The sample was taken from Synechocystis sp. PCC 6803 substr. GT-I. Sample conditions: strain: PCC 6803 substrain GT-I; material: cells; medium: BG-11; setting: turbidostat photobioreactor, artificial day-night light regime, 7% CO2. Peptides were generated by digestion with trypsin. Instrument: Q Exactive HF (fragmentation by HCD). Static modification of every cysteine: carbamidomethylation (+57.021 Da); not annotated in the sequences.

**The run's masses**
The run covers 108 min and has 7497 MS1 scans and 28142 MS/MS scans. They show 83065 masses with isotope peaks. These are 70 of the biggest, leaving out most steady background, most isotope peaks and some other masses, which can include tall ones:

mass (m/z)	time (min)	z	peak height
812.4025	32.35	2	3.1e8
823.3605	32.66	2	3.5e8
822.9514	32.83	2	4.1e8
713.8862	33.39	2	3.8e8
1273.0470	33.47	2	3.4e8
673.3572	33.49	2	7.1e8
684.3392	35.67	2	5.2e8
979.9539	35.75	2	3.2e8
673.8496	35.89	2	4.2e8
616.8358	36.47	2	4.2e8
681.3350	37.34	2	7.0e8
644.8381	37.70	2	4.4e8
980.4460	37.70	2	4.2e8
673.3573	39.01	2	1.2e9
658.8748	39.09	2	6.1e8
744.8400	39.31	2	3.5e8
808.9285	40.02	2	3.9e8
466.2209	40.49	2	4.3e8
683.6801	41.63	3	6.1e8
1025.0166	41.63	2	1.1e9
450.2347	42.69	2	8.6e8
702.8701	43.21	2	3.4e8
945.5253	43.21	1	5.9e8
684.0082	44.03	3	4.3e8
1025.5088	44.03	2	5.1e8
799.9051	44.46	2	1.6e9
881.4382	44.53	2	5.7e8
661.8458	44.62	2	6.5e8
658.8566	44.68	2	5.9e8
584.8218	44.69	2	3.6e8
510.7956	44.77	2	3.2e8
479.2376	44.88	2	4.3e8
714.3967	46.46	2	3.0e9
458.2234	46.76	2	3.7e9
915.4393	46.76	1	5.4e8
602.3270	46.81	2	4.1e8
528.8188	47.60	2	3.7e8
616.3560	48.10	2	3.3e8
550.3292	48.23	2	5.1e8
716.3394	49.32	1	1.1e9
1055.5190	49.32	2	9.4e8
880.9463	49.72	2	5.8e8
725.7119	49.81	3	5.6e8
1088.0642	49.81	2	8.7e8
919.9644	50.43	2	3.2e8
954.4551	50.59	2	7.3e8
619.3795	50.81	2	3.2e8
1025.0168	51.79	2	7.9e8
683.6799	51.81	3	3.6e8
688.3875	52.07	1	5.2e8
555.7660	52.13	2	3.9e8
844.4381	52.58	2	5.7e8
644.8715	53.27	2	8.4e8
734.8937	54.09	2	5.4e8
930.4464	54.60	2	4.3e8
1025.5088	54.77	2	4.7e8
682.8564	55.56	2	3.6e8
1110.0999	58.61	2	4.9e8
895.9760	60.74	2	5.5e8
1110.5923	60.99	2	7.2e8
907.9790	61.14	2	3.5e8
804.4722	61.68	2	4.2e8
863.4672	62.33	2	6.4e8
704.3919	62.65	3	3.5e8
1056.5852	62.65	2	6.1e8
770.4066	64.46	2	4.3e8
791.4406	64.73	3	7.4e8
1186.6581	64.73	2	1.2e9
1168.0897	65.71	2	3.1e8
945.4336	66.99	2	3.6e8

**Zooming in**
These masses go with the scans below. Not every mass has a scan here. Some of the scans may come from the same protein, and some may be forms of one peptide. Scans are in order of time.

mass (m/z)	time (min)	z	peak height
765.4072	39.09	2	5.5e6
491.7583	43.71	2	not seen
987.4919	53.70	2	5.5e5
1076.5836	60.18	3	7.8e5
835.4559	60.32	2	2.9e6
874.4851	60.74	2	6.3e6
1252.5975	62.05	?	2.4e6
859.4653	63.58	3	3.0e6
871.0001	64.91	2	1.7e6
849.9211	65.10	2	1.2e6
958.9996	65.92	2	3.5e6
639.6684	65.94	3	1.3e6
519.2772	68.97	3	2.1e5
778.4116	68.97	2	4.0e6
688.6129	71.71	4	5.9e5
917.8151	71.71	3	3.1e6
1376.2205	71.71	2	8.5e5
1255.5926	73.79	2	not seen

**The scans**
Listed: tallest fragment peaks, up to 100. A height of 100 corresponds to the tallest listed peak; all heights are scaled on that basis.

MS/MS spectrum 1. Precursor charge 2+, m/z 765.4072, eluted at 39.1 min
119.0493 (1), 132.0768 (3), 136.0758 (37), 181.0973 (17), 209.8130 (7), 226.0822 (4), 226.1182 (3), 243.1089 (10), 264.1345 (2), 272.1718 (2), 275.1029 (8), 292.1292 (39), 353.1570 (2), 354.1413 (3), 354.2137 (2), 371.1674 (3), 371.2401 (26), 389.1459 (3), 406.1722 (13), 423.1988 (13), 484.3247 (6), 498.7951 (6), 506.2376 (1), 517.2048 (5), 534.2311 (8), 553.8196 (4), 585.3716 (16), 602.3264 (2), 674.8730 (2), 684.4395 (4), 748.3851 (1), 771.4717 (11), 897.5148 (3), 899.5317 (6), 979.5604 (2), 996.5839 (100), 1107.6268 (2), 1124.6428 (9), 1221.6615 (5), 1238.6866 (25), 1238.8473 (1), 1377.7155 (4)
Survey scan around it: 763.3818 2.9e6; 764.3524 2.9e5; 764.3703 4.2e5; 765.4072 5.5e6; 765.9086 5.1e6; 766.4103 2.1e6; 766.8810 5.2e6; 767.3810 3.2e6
Peptide call: YQNQPQSVTLPRV
Confidence: almost certain, 99%
Source protein: Sll1258 protein (sll1258, P74073)
What each peak is: y9 at 996.58 | b2 at 292.13 | imm. Y at 136.08 | y3 at 371.24 | y11 at 1238.69 | y5 at 585.37 | b3 at 406.17 | y7 at 771.47 | int QN at 243.11 | y10 at 1124.64 | b4 at 534.23 | b2-NH3 at 275.10 | y9++ at 498.80 | y8 at 899.53 | y4 at 484.32 | b4-NH3 at 517.20 | y11-NH3 at 1221.66 | y6 at 684.44 | y10-H2O++ at 553.82 | b3-NH3 at 389.15 | int QP at 226.12 | int QNQ at 371.17 | y9-NH3 at 979.56 | a2 at 264.13 | y3-NH3 at 354.21 | y12-H2O++ at 674.87 | a4 at 506.24

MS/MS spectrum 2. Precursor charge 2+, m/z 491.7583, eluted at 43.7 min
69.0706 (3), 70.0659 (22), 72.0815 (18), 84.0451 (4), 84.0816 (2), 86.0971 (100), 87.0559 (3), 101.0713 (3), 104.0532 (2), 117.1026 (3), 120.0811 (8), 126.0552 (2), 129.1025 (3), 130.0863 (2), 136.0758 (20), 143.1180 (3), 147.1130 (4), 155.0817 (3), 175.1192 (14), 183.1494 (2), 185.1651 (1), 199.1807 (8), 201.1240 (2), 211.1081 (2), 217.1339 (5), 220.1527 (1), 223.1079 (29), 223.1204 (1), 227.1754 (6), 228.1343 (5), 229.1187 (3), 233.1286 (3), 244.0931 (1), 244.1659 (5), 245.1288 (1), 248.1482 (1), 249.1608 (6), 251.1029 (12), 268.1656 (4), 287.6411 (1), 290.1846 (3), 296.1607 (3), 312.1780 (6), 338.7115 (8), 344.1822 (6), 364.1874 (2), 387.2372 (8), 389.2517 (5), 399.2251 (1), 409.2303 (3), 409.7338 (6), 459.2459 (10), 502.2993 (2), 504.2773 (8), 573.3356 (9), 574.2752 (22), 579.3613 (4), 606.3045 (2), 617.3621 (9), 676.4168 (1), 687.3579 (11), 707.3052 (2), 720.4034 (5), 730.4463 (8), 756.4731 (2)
Peptide call: [Gln->pyro-Glu]-QAIIDFHR
Confidence: almost certain, 98%
Source protein: Processing protease (ymxG, P74016)
What each peak is: imm. L/I at 86.10 | y4 at 574.28 | y1 at 175.12 | y5 at 687.36 | y3 at 459.25 | int II-CO at 199.18 | imm. F at 120.08 | y5++ at 344.18 | y2 at 312.18 | int II at 227.18 | a1 at 84.05 | a3 at 268.17 | imm. Q at 101.07 | b3 at 296.16 | a2 at 155.08 | int ID at 229.12 | int ID-CO at 201.12 | y4++ at 287.64
Probable co-eluting peptide: SYLIDITR (2+, m/z 490.77): b2 at 251.10 | b3 at 364.19 | y3 at 389.25 | y4 at 504.28 | y5 at 617.36 | y6 at 730.45

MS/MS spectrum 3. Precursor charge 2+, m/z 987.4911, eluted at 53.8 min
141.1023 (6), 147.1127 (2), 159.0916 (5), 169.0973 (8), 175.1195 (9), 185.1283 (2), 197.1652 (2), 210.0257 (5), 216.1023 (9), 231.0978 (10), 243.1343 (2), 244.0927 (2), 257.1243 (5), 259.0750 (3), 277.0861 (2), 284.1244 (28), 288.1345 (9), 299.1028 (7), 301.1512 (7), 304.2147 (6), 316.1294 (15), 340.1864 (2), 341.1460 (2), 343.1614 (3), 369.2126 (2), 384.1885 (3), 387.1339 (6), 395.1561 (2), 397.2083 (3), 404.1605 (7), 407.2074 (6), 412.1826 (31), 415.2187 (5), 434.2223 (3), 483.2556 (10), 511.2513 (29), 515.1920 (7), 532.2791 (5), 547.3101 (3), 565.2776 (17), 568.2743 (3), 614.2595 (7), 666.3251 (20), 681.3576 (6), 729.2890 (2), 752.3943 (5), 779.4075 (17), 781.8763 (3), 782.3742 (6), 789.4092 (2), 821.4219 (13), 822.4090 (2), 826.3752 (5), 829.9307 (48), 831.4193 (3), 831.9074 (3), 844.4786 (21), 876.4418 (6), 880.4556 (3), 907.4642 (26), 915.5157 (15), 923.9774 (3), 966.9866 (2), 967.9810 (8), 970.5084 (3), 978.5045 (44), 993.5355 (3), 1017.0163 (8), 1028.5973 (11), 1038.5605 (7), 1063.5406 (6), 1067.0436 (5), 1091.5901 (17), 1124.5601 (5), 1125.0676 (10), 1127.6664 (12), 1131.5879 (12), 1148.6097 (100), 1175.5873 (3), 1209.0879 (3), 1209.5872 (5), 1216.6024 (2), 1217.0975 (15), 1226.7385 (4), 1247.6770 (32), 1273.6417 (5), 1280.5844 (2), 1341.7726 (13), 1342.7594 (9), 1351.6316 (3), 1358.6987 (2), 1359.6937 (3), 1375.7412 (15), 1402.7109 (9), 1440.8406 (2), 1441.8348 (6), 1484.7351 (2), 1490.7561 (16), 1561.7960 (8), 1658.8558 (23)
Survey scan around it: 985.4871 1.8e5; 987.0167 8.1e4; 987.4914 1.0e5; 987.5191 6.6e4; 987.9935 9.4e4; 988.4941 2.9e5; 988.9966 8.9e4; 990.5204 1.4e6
Peptide call: WEPADQVGLAQLTGTTMR
Confidence: almost certain, 99%
Source protein: Processing protease (ymxG, P74016)
What each peak is: y11 at 1148.61 | y16++ at 829.93 | y9 at 978.50 | y12 at 1247.68 | int PADQ at 412.18 | int PADQV at 511.25 | int PAD at 284.12 | y8 at 907.46 | y16 at 1658.86 | y6 at 666.33 | y5 at 565.28 | y10 at 1091.59 | y7 at 779.41 | y14 at 1490.76 | b2 at 316.13 | y13 at 1375.74 | y16-NH3++ at 821.42 | y11-NH3 at 1131.59 | a2 at 288.13 | y1 at 175.12 | y15 at 1561.80 | int PA at 169.10 | int PA-CO at 141.10 | y3 at 407.21 | imm. W at 159.09 | b7 at 826.38 | int PADQVG at 568.27 | int DQV at 343.16 | y13-NH3 isotope at 1359.69 | y13-NH3 at 1358.70 | int LA at 185.13 | int DQ at 244.09
Probable co-eluting peptide: EM[Oxidation]QQVDVVIAPSLLTEGK (2+, m/z 987.02): y1 at 147.11 | b2 at 277.09 | y4 at 434.22 | y5 at 547.31 | y8 at 844.48 | y9 at 915.52 | y10 at 1028.60 | y11 at 1127.67 | y12 at 1226.74 | y14 at 1440.84

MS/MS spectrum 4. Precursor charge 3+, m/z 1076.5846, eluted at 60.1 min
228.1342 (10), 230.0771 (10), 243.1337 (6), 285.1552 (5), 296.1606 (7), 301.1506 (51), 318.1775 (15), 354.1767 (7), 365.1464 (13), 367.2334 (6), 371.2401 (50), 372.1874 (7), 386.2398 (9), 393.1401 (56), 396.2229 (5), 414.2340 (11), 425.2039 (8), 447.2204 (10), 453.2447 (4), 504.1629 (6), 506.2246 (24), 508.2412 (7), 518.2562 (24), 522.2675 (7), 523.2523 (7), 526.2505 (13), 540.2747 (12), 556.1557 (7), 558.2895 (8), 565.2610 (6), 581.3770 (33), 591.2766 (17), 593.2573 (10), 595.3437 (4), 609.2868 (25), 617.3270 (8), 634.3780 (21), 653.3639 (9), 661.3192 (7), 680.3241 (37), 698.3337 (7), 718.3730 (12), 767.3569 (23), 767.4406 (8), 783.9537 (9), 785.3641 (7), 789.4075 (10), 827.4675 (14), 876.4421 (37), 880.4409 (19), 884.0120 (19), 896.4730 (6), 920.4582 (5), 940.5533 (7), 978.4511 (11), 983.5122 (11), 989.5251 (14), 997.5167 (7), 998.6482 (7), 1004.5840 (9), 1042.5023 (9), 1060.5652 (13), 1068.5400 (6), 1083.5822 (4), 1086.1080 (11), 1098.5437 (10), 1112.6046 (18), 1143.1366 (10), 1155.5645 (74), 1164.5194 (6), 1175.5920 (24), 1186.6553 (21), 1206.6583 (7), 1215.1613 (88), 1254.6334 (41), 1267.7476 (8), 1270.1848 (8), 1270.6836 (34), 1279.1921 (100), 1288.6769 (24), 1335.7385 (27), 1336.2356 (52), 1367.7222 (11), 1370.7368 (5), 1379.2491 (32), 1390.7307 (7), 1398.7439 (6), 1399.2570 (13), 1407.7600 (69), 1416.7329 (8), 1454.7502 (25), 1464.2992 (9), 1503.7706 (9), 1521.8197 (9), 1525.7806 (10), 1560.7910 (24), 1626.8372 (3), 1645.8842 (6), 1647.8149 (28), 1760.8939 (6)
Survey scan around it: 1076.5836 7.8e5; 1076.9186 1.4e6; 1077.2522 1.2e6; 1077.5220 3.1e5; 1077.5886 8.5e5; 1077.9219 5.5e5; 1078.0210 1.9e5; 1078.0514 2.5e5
Peptide call: SVNLGSIQGSNYQILSGLEPGDRVITAGLLR
Confidence: almost certain, 99%
Source protein: Sll1053 protein (sll1053, P72647)
What each peak is: y24++ at 1279.19 | y23++ at 1215.16 | y27++ at 1407.76 | y25++ isotope at 1336.24 | b3 at 301.15 | y24-NH3++ at 1270.68 | y26++ at 1379.25 | y25++ at 1335.74 | y22++ at 1186.66 | y12++ at 634.38 | y17++ at 884.01 | y16++ at 827.47 | y27-NH3++ at 1399.26 | int SNY at 365.15 | b6-H2O at 540.27 | y20++ at 1086.11 | b4 at 414.23 | y21++ at 1143.14 | b7-H2O at 653.36 | y15++ at 783.95 | a4 at 386.24 | y19++ at 1004.58 | y28++ at 1464.30 | y24-H2O++ at 1270.18 | b6 at 558.29 | y12 at 1267.75 | y9 at 998.65 | y18++ at 940.55 | int NLGS at 372.19 | y23-NH3++ at 1206.66 | y27-H2O++ at 1398.74 | int NLG at 285.16 | y26-NH3++ at 1370.74 | b4-H2O at 396.22 | b5-H2O at 453.24

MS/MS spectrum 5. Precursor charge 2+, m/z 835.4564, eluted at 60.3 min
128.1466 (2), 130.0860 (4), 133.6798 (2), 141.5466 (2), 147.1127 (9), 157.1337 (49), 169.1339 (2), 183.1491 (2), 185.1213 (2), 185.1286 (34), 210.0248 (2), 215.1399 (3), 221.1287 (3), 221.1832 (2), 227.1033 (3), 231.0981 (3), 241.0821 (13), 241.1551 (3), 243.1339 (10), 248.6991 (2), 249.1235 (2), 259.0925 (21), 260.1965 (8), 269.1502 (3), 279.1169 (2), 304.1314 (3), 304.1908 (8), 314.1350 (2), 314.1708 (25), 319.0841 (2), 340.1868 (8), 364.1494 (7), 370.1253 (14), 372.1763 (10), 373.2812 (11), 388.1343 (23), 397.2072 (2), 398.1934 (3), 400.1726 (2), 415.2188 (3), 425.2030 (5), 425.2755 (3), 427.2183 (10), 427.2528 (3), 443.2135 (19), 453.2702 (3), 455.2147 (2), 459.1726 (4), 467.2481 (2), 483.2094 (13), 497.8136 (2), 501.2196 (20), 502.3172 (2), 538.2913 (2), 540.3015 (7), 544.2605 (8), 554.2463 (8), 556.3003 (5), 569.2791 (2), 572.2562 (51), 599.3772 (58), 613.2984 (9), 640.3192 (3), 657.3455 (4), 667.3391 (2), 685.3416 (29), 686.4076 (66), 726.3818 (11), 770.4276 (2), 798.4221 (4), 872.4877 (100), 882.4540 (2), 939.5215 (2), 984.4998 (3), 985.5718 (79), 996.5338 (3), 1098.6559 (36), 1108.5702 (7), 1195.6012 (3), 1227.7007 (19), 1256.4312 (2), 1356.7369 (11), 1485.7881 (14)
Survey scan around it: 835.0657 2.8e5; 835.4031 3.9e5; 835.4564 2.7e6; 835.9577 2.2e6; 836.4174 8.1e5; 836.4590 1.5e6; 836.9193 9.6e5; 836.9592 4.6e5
Peptide call: AIEEEIIWSPELLK
Confidence: almost certain, 99%
Source protein: Sll1273 protein (sll1273, P73541)
What each peak is: y7 at 872.49 | y8 at 985.57 | y6 at 686.41 | y5 at 599.38 | b5 at 572.26 | a2 at 157.13 | y9 at 1098.66 | b2 at 185.13 | b6 at 685.34 | b3 at 314.17 | int EEE at 388.13 | int EE at 259.09 | int IEEE at 501.22 | b4 at 443.21 | y10 at 1227.70 | y12 at 1485.79 | int EEE-H2O at 370.13 | int EE-H2O at 241.08 | y11 at 1356.74 | y3 at 373.28 | int IEE at 372.18 | int IE at 243.13 | int SPEL at 427.22 | y1 at 147.11 | y2 at 260.20 | a5 at 544.26 | b5-H2O at 554.25 | int PEL at 340.19 | b4-H2O at 425.20 | a6 at 657.35 | y1-NH3 at 130.09 | b7 at 798.42 | a4 at 415.22 | int PE at 227.10 | int IE-CO at 215.14 | b8 at 984.50 | int PELL at 453.27 | int EE-CO at 231.10 | a7 at 770.43 | int SPE at 314.14

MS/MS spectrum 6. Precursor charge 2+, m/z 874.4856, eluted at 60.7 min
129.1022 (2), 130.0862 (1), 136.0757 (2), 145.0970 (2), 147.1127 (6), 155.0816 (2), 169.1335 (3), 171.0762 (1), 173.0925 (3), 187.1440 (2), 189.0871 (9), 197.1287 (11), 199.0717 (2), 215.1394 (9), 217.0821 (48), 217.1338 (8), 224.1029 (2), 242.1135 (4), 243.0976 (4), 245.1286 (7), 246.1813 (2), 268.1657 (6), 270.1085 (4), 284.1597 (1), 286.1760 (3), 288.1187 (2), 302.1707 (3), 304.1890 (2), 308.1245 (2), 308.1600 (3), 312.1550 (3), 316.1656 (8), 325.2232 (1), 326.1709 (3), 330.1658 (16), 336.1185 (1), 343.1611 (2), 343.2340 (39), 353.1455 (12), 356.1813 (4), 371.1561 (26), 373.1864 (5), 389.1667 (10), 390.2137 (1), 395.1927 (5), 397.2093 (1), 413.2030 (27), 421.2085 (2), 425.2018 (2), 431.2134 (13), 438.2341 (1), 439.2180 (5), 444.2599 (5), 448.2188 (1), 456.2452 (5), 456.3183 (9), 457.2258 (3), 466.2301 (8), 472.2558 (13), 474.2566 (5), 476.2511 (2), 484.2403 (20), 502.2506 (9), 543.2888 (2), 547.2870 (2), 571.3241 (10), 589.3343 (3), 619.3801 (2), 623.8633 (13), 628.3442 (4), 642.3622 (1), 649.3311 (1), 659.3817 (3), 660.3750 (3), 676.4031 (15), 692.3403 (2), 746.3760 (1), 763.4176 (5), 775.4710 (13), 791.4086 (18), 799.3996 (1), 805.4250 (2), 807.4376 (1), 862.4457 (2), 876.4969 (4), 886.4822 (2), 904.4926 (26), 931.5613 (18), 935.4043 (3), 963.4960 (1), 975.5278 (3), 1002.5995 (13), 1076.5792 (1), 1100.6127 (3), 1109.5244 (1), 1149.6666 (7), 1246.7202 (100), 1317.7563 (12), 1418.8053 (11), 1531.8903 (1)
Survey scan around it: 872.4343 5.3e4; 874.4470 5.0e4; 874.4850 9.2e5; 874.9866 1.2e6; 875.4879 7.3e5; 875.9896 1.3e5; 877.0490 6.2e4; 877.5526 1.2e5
Peptide call: SEITAPFAGVVGYIPVK
Confidence: almost certain, 99%
Source protein: Sll1053 protein (sll1053, P72647)
What each peak is: y12 at 1246.72 | b2 at 217.08 | y3 at 343.23 | b4-H2O at 413.20 | b5-H2O at 484.24 | y9 at 931.56 | b3 at 330.17 | y6 at 676.40 | y7 at 775.47 | y12++ at 623.86 | b4 at 431.21 | int PFAGV at 472.26 | y10 at 1002.60 | y13 at 1317.76 | int PV at 197.13 | y14 at 1418.81 | int PFAGVV at 571.32 | int IT at 215.14 | a2 at 189.09 | b5 at 502.25 | y4 at 456.32 | int PF-CO at 217.13 | int APF at 316.17 | int PF at 245.13 | y11 at 1149.67 | int ITA-H2O at 268.17 | y1 at 147.11 | int PFAG at 373.19 | a5 at 474.26 | b3-H2O at 312.16 | int PV-CO at 169.13 | y13++ at 659.38 | int TA at 173.09 | int ITA at 286.18 | a3 at 302.17 | b2-H2O at 199.07 | y5 at 619.38 | y1-H2O at 129.10 | int IT-CO at 187.14 | int TA-CO at 145.10 | imm. Y at 136.08 | int TA-H2O at 155.08 | y2 at 246.18 | y3-H2O at 325.22 | b8-H2O at 799.40 | y15 at 1531.89 | y1-NH3 at 130.09 | b7 at 746.38

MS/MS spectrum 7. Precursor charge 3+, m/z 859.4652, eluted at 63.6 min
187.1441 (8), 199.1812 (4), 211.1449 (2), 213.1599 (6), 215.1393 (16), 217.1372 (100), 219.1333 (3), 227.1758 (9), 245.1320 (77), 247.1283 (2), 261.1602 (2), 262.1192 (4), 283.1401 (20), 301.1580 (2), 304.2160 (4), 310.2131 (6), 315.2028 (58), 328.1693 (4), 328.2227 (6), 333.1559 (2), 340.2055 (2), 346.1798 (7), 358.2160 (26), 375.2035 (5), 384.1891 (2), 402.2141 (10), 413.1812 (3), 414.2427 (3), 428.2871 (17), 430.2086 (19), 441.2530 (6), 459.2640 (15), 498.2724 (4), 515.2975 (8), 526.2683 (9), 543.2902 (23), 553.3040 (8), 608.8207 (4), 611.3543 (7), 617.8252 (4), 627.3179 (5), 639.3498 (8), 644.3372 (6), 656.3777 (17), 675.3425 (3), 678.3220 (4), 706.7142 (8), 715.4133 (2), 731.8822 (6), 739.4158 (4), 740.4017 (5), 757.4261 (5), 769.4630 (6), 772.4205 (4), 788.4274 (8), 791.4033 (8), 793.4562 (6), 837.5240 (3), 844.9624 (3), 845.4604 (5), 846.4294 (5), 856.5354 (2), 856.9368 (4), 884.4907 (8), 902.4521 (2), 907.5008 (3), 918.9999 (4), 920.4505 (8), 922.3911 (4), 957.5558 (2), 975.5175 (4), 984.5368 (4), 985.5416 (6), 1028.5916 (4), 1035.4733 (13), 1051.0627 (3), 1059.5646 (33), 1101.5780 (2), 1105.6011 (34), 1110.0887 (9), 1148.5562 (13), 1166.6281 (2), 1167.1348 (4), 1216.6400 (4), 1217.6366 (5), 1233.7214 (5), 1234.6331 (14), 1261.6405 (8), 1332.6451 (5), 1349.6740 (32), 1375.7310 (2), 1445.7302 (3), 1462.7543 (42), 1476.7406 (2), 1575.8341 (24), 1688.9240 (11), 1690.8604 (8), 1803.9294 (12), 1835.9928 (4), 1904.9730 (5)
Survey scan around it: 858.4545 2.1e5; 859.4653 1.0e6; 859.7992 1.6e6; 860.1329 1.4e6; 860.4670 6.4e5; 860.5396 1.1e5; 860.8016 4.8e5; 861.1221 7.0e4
Peptide call: MLLTPANFLILDEPTNHLDIPAK
Confidence: almost certain, 99%
Source protein: ABC transporter (slr0864, P73758)
What each peak is: a2 at 217.14 | b2 at 245.13 | y3 at 315.20 | y13 at 1462.75 | y10 at 1105.60 | y19++ at 1059.56 | y12 at 1349.67 | b3 at 358.22 | y14 at 1575.83 | int PANFL at 543.29 | int PAN at 283.14 | int PANF at 430.21 | int PANFLI at 656.38 | y4 at 428.29 | int LT at 215.14 | b4 at 459.26 | y11 at 1234.63 | y15 at 1688.92 | int LL at 227.18 | y20++ at 1110.09 | y14++ at 788.43 | int LT-CO at 187.14 | y10++ at 553.30 | int LLT at 328.22 | b4-H2O at 441.25 | y13++ at 731.88 | y7 at 793.46 | int LLT-H2O at 310.21 | y11-H2O isotope at 1217.64 | int NFL at 375.20 | y12-NH3 at 1332.65 | y15++ isotope at 845.46 | y21++ isotope at 1167.13 | y11-H2O at 1216.64 | y11-H2O++ at 608.82 | int PTNHLD at 678.32 | y17++ at 975.52 | y11++ at 617.83 | int LL-CO at 199.18 | int NF at 262.12 | y16 at 1835.99 | y13-NH3 at 1445.73 | y12++ at 675.34 | y15++ at 844.96 | y8 at 907.50 | y21++ at 1166.63 | int TPAN at 384.19 | int FL at 261.16 | int IP at 211.14 | int ANF at 333.16 | y20-NH3++ at 1101.58 | b3-H2O at 340.21

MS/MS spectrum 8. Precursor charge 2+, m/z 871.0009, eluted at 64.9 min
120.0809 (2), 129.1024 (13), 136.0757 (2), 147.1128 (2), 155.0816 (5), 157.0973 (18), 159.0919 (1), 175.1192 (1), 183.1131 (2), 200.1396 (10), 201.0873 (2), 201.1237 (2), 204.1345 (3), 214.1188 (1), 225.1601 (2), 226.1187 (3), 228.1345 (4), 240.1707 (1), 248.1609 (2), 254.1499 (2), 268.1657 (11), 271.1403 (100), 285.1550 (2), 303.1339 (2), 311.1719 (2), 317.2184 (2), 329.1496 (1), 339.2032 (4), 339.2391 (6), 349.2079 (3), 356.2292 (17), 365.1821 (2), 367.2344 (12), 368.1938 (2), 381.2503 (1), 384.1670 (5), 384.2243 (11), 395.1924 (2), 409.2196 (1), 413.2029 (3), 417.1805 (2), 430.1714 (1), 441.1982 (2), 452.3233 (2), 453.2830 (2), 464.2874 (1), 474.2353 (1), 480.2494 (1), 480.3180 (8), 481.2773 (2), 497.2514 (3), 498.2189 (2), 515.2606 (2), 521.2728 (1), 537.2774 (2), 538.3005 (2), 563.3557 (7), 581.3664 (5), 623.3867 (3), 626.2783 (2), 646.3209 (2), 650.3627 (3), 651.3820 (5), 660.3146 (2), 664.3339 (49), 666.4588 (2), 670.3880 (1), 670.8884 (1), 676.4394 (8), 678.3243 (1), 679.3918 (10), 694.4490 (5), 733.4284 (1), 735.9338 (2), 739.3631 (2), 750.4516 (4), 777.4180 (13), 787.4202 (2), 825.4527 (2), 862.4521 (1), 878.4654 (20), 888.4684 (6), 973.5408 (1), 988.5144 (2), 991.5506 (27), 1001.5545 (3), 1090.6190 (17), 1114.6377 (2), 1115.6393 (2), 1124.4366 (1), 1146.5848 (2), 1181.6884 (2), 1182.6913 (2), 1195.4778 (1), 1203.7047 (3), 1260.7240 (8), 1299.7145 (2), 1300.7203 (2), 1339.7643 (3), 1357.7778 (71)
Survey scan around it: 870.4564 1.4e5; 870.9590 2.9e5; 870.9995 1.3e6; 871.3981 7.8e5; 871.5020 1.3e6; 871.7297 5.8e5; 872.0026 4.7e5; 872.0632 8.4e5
Peptide call: GVNLPGLVLTLPSMTTK
Confidence: almost certain, 99%
Source protein: Pyruvate kinase 1 (pyk1, Q55863)
What each peak is: b3 at 271.14 | y13 at 1357.78 | y6 at 664.33 | y9 at 991.55 | y8 at 878.47 | b2 at 157.10 | y10 at 1090.62 | a4 at 356.23 | y7 at 777.42 | a2 at 129.10 | int PGLV at 367.23 | b4 at 384.22 | int LPG at 268.17 | y13++ at 679.39 | int NL-CO at 200.14 | y12 at 1260.72 | int PGLVL at 480.32 | b7 at 651.38 | int PG at 155.08 | int PGLVLT at 581.37 | b8 at 750.45 | int NL at 228.13 | y11 at 1203.70 | y3 at 349.21 | y13-H2O at 1339.76 | a7 at 623.39 | y6-H2O at 646.32 | a5 at 453.28 | y14++ at 735.93 | y2 at 248.16 | b5 at 481.28 | int PSMT at 417.18 | y1 at 147.11 | b6 at 538.30 | y13-H2O++ isotope at 670.89 | y9-H2O at 973.54 | b6-NH3 at 521.27 | y13-H2O++ at 670.39 | b8-NH3 at 733.43 | y4 at 480.25 | int LPGL at 381.25 | int VN at 214.12

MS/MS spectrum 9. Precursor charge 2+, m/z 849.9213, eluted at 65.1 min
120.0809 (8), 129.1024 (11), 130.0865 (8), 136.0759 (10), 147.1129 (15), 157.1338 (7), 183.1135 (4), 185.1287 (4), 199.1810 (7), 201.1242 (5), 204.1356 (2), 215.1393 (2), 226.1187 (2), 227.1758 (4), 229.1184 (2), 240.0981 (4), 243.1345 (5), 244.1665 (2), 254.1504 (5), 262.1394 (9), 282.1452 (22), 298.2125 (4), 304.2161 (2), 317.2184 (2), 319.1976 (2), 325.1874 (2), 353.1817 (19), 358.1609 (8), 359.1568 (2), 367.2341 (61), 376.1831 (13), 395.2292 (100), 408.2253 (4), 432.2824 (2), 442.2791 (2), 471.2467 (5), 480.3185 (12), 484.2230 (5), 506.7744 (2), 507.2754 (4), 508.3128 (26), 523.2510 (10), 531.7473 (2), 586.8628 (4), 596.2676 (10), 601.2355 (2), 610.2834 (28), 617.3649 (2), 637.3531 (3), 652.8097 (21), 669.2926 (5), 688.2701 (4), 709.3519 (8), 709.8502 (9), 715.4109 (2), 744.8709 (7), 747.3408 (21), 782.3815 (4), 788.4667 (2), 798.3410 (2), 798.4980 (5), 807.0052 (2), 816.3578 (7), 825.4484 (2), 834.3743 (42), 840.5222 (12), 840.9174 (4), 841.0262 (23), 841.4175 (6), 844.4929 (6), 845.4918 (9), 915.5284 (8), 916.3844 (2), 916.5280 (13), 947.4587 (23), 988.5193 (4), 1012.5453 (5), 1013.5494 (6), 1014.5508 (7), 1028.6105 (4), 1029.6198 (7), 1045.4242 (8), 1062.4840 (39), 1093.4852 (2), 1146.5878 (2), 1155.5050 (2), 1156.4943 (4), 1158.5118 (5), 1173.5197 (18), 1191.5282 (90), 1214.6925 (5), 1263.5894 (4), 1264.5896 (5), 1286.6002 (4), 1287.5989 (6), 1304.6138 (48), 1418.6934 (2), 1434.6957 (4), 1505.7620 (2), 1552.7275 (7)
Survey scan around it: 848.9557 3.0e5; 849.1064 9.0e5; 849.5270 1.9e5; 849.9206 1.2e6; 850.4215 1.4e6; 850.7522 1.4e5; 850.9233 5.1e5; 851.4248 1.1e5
Peptide call: [Gln->pyro-Glu]-QVALIEDISHSFNDK
Confidence: almost certain, 99%
Source protein: ABC transporter (slr0864, P73758)
What each peak is: b4 at 395.23 | y10 at 1191.53 | a4 at 367.23 | y11 at 1304.61 | y7 at 834.37 | y9 at 1062.48 | y5 at 610.28 | b5 at 508.31 | y8 at 947.46 | b3 at 282.15 | y6 at 747.34 | y11++ at 652.81 | y10-H2O at 1173.52 | y1 at 147.11 | y3 at 376.18 | a5 at 480.32 | y1-H2O at 129.10 | y10++ at 596.27 | y4 at 523.25 | y12++ isotope at 709.85 | y2 at 262.14 | imm. F at 120.08 | y1-NH3 at 130.09 | y12++ at 709.35 | int IED at 358.16 | y13++ at 744.87 | int LI-CO at 199.18 | b14 at 1552.73 | y7-H2O at 816.36 | int AL-CO at 157.13 | prec-H2O++ isotope at 841.42 | y11-H2O isotope at 1287.60 | int LIED at 471.25 | int IE at 243.13 | a3 at 254.15 | int IS at 201.12 | int AL at 185.13 | y11-H2O at 1286.60 | prec-H2O++ at 840.92 | int LI at 227.18 | a2 at 183.11 | int ALI at 298.21 | b6 at 637.35 | y9++ at 531.75 | int IE-CO at 215.14 | y3-NH3 at 359.16 | int DI at 229.12

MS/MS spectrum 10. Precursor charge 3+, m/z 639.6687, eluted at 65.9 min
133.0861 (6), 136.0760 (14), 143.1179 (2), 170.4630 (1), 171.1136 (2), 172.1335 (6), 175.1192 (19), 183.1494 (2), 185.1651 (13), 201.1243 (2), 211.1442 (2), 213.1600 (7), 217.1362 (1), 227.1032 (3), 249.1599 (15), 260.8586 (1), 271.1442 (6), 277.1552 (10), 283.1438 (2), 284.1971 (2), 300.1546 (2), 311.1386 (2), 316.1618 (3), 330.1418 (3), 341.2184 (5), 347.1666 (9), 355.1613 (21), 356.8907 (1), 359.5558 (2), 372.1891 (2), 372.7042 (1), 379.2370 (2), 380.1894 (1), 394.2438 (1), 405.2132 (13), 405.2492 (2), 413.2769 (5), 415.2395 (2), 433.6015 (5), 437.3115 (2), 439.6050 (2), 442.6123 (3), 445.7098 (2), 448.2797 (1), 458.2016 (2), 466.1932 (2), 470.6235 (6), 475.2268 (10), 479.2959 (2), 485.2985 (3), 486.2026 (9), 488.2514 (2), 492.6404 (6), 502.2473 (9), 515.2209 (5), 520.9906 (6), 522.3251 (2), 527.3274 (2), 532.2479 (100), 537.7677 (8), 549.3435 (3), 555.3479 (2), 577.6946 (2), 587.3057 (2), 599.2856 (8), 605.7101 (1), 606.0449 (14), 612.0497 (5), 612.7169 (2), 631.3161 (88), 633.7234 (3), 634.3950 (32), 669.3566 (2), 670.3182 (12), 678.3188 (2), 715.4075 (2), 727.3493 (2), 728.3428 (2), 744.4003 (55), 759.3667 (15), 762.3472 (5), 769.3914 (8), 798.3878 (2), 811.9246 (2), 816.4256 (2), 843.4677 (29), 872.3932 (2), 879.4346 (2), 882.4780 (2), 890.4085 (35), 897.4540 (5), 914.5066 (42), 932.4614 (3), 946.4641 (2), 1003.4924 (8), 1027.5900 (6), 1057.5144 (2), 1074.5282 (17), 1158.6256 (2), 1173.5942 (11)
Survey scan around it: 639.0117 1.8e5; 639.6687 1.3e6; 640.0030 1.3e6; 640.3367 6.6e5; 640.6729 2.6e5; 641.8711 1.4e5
Peptide call: YLQPEQMIAVIVGQGDR
Confidence: almost certain, 99%
Source protein: Processing protease (ymxG, P74016)
What each peak is: y5 at 532.25 | y7 at 744.40 | y9 at 914.51 | b7 at 890.41 | y8 at 843.47 | int QPE at 355.16 | y1 at 175.12 | b9 at 1074.53 | a2 at 249.16 | b6 at 759.37 | imm. Y at 136.08 | b3 at 405.21 | int VI-CO at 185.17 | b10 at 1173.59 | y4 at 475.23 | b2 at 277.16 | int PEQM at 486.20 | y3 at 347.17 | int PEQMI at 599.29 | b8 at 1003.49 | int VI at 213.16 | y10 at 1027.59 | y5-NH3 at 515.22 | int PE at 227.10 | y6++ at 316.16 | y3-NH3 at 330.14 | y11 at 1158.63 | int AV-CO at 143.12 | int MIAV at 415.24 | int AV at 171.11 | y4-NH3 at 458.20 | y15-H2O++ at 811.92 | b7-H2O at 872.39 | int IAV at 284.20 | y7++ at 372.70

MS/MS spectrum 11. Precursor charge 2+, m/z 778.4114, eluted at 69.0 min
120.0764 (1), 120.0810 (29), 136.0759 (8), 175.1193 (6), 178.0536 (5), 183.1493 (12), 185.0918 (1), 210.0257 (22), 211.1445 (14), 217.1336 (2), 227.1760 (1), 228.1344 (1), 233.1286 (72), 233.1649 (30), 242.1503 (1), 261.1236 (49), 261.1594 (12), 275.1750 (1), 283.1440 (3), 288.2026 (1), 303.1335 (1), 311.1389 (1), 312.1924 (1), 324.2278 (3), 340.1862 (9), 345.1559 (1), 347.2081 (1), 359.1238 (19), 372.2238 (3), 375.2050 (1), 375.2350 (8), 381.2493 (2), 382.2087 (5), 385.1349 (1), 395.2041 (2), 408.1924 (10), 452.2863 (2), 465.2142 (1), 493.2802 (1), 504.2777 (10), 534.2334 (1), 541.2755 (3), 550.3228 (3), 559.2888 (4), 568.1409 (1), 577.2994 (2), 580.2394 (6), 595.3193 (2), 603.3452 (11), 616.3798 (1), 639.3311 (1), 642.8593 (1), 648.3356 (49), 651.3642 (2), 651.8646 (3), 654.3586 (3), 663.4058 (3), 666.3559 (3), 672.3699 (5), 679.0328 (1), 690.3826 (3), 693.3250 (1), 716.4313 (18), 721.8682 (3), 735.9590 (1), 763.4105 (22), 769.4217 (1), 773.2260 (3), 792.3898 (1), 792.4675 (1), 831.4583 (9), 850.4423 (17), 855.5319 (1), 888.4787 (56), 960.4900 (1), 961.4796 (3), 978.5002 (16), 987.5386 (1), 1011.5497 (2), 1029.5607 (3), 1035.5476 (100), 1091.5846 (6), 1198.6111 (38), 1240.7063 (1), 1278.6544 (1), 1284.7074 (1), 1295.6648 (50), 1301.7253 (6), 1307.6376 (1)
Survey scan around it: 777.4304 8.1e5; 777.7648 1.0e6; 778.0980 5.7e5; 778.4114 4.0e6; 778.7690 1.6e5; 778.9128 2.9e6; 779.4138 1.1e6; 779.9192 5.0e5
Peptide call: LFPYFGDLVESLR
Confidence: almost certain, 99%
Source protein: Sll1273 protein (sll1273, P73541)
What each peak is: y9 at 1035.55 | int PY-CO at 233.13 | y8 at 888.48 | y11 at 1295.66 | int PY at 261.12 | y11++ at 648.34 | y10 at 1198.61 | a2 at 233.16 | imm. F at 120.08 | y6 at 716.43 | b2 at 261.16 | y5 at 603.35 | y4 at 504.28 | int FPY at 408.19 | y7 at 831.46 | imm. Y at 136.08 | y3 at 375.24 | y1 at 175.12 | int PYFGD at 580.24 | int YF-CO at 283.14 | y12++ at 721.87 | int PYFGDL at 693.33 | int YF at 311.14 | int PYFG at 465.21 | y11-H2O++ at 639.33 | y2 at 288.20
Probable co-eluting peptide: IGGFTTLPLEPLLQSPASLGYR (3+, m/z 777.43): b3 at 228.13 | b4 at 375.21 | y3 at 395.20 | b6 at 577.30 | y5 at 595.32 | y6 at 666.36 | b7 at 690.38 | y7 at 763.41 | y8 at 850.44 | y9 at 978.50 | b10 at 1029.56 | y10 at 1091.58 | y12 at 1301.73

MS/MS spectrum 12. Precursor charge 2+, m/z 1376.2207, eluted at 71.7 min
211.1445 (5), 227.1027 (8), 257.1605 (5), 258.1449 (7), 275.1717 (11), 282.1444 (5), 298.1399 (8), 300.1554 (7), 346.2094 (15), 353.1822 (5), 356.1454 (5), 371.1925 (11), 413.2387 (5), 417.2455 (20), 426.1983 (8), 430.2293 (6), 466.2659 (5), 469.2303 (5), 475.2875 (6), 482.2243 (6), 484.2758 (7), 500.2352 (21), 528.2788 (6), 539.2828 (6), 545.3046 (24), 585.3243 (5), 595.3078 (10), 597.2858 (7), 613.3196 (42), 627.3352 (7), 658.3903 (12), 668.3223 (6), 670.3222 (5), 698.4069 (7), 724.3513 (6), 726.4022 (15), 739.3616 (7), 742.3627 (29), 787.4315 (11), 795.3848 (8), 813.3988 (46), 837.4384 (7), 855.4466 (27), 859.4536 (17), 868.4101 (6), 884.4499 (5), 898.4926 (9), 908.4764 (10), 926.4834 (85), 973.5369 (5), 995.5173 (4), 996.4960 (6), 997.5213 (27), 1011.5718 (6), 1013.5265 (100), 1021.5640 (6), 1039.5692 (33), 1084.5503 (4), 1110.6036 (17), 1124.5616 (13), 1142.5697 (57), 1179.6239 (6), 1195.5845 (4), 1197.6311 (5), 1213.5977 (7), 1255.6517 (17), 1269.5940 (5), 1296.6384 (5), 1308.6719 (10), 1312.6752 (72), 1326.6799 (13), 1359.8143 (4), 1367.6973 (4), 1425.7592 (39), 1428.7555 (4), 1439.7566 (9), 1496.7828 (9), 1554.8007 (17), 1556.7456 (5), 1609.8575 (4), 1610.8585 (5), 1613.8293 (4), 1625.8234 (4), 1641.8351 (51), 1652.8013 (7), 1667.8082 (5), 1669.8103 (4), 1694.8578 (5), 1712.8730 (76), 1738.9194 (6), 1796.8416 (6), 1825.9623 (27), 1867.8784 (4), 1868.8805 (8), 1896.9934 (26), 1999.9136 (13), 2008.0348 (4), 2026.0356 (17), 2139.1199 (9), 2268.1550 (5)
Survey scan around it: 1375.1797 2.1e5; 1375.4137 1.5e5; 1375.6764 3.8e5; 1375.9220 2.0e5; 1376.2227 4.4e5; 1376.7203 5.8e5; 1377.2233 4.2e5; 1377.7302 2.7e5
Peptide call: IPTTAELEAIASELGIEPEEIQAAQK
Confidence: almost certain, 99%
Source protein: Slr1809 protein (slr1809, P73692)
What each peak is: y9 at 1013.53 | b9 at 926.48 | y16 at 1712.87 | y12 at 1312.68 | y10 at 1142.57 | y15 at 1641.84 | b6 at 613.32 | y13 at 1425.76 | b10 at 1039.57 | y17 at 1825.96 | b8 at 855.45 | y18 at 1896.99 | y5 at 545.30 | int EEIQ at 500.24 | y4 at 417.25 | y14 at 1554.80 | y11 at 1255.65 | y19 at 2026.04 | b11 at 1110.60 | b7 at 726.40 | y3 at 346.21 | b13 at 1326.68 | y10-H2O at 1124.56 | y6 at 658.39 | y2 at 275.17 | int EIQ at 371.19 | y7 at 787.43 | b6-H2O at 595.31 | b9-H2O at 908.48 | b13-H2O at 1308.67 | a9 at 898.49 | b15 at 1496.78 | y20 at 2139.12 | b14 at 1439.76 | int EP at 227.10 | a7 at 698.41 | int PTT at 300.16 | b5 at 484.28 | int PEEIQ at 597.29 | y2-NH3 at 258.14 | b8-H2O at 837.44 | b17 at 1738.92 | int PEEIQA at 668.32 | b10-H2O at 1021.56 | y9-NH3 at 996.50 | a10 at 1011.57 | y5-NH3 at 528.28 | b12-H2O at 1179.62 | b5-H2O at 466.27 | y21 at 2268.16 | b4 at 413.24 | y16-H2O at 1694.86 | b16 isotope at 1610.86 | int EIQ-H2O at 353.18 | int PTT-H2O at 282.14 | b12 at 1197.63 | int IEPE at 469.23 | b2 at 211.14 | a6 at 585.32 | int EPE at 356.15 | y2-H2O at 257.16 | b16 at 1609.86 | y19-H2O at 2008.03 | prec-NH3++ at 1367.70 | y9-H2O at 995.52

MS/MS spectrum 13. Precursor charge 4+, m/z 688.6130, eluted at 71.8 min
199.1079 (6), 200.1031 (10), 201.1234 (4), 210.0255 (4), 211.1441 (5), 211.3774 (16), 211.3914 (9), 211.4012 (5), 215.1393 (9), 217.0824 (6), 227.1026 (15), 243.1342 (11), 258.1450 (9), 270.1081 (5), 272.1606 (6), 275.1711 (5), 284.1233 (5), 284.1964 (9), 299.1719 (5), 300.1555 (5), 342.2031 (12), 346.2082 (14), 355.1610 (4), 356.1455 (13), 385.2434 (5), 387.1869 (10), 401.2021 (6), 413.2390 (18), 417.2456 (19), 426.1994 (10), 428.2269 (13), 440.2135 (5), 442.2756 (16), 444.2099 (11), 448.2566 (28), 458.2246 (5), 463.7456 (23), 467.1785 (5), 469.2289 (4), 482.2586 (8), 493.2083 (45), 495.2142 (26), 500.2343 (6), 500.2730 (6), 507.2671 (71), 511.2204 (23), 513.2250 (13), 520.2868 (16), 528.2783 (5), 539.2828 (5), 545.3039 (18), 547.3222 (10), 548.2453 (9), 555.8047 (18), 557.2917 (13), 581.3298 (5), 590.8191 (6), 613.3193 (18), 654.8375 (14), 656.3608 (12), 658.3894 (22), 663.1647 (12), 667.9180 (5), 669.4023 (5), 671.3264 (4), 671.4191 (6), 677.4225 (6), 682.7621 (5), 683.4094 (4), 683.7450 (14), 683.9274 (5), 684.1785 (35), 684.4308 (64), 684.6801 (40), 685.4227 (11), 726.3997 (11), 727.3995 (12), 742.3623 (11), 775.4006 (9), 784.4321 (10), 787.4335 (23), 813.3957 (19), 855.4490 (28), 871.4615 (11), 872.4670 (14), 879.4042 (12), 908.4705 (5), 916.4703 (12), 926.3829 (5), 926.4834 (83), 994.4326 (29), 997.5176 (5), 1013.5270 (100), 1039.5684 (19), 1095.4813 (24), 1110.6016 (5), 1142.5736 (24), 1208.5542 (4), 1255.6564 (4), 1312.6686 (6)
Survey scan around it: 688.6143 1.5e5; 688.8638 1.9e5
The same neutral mass as scan 12, in a different charge state and at about the same time. The peaks in common include scan 12's y4, y5, y6, y7, y9, y10, y11 and y12.
Peptide call: IPTTAELEAIASELGIEPEEIQAAQK
Confidence: almost certain, 99%
Source protein: Slr1809 protein (slr1809, P73692)
What each peak is: y9 at 1013.53 | b9 at 926.48 | y9++ at 507.27 | b8 at 855.45 | y10 at 1142.57 | y7 at 787.43 | y6 at 658.39 | y4 at 417.25 | b10 at 1039.57 | y5 at 545.30 | b6 at 613.32 | b4 at 413.24 | y3 at 346.21 | int EPE at 356.15 | y8 at 916.47 | b7 at 726.40 | int SELG at 387.19 | y2-NH3 at 258.15 | a3 at 284.20 | int IAS at 272.16 | int EEIQ at 500.23 | y12 at 1312.67 | int IASE at 401.20 | b11 at 1110.60 | y5-NH3 at 528.28 | b9-H2O at 908.47 | y2 at 275.17 | a4 at 385.24 | int PTT at 300.16 | b2 at 211.14 | y11 at 1255.66 | int IEPE at 469.23

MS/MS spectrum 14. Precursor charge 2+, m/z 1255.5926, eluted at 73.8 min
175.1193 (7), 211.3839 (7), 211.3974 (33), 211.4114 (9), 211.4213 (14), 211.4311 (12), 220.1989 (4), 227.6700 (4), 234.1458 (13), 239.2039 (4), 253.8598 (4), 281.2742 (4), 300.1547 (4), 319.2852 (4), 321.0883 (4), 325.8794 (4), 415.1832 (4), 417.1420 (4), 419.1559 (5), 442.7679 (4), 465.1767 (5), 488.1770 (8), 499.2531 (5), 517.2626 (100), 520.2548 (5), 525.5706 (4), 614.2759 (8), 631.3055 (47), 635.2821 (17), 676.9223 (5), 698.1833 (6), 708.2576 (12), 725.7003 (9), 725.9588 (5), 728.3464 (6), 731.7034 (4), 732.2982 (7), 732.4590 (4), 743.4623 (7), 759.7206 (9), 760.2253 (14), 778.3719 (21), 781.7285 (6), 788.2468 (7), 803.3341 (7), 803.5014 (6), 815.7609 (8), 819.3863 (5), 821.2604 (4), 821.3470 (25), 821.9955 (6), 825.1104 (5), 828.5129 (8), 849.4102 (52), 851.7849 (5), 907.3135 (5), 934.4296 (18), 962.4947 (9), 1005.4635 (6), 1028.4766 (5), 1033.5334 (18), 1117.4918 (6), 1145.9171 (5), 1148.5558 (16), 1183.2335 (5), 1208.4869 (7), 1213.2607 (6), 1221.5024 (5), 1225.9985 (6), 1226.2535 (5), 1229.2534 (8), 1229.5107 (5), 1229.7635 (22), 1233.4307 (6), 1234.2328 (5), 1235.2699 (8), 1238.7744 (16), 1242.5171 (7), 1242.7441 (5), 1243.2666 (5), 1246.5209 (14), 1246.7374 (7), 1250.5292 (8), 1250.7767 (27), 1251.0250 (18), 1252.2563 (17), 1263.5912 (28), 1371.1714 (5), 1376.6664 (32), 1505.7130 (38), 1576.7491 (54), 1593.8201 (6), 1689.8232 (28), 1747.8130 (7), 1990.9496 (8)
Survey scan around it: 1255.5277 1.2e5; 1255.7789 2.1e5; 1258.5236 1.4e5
Peptide call: LGYWDDAIAELDDAIAFNPGESK
Confidence: almost certain, 99%
Source protein: Slr1809 protein (slr1809, P73692)
What each peak is: y5 at 517.26 | y15 at 1576.75 | y8 at 849.41 | y6 at 631.31 | y14 at 1505.71 | y13 at 1376.67 | y12 at 1263.59 | y16 at 1689.82 | b7 at 821.35 | y7 at 778.37 | b8 at 934.43 | y10 at 1033.53 | b5 at 635.28 | y11 at 1148.56 | y2 at 234.15 | y9 at 962.49 | y6-NH3 at 614.28 | int WDDA at 488.18 | b6-H2O at 732.30 | b7-H2O at 803.33 | b9 at 1005.46 | b4 at 520.25 | int YWD at 465.18 | y5-H2O at 499.25 | int WDD at 417.14 | int DAI at 300.15 | int DDAI at 415.18

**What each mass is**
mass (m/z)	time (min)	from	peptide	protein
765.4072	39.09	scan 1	YQNQPQSVTLPRV	Sll1258 protein (P74073)
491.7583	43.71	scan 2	[Gln->pyro-Glu]-QAIIDFHR	ymxG
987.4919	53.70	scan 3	WEPADQVGLAQLTGTTMR	ymxG
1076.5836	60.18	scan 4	SVNLGSIQGSNYQILSGLEPGDRVITAGLLR	Sll1053 protein (P72647)
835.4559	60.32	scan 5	AIEEEIIWSPELLK	Sll1273 protein (P73541)
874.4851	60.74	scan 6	SEITAPFAGVVGYIPVK	Sll1053 protein (P72647)
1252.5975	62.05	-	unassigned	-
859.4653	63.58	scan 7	MLLTPANFLILDEPTNHLDIPAK	ABC transporter (P73758)
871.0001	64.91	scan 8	GVNLPGLVLTLPSMTTK	pyk1
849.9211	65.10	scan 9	[Gln->pyro-Glu]-QVALIEDISHSFNDK	ABC transporter (P73758)
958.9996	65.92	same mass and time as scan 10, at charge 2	YLQPEQMIAVIVGQGDR	ymxG
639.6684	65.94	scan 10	YLQPEQMIAVIVGQGDR	ymxG
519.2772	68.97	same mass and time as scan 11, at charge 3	LFPYFGDLVESLR	Sll1273 protein (P73541)
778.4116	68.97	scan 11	LFPYFGDLVESLR	Sll1273 protein (P73541)
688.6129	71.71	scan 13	IPTTAELEAIASELGIEPEEIQAAQK	Slr1809 protein (P73692)
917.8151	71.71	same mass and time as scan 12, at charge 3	IPTTAELEAIASELGIEPEEIQAAQK	Slr1809 protein (P73692)
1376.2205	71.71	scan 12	IPTTAELEAIASELGIEPEEIQAAQK	Slr1809 protein (P73692)
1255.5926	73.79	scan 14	LGYWDDAIAELDDAIAFNPGESK	Slr1809 protein (P73692)

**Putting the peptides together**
- Scans 2, 3 and 10: 3 peptides of Processing protease (ymxG, P74016). These scans cover residues 112-129, 245-252 and 473-489 of its 513 residues.
- Scans 4 and 6: 2 peptides of Sll1053 protein (sll1053, P72647). These scans cover residues 316-332 and 470-500 of its 520 residues.
- Scans 5 and 11: 2 peptides of Sll1273 protein (sll1273, P73541). These scans cover residues 275-288 and 376-388 of its 474 residues.
- Scans 7 and 9: 2 peptides of ABC transporter (slr0864, P73758). These scans cover residues 323-337 and 457-479 of its 574 residues.
- Scans 12, 13 and 14: 2 peptides of Slr1809 protein (slr1809, P73692). These scans cover residues 26-51 and 66-88 of its 265 residues.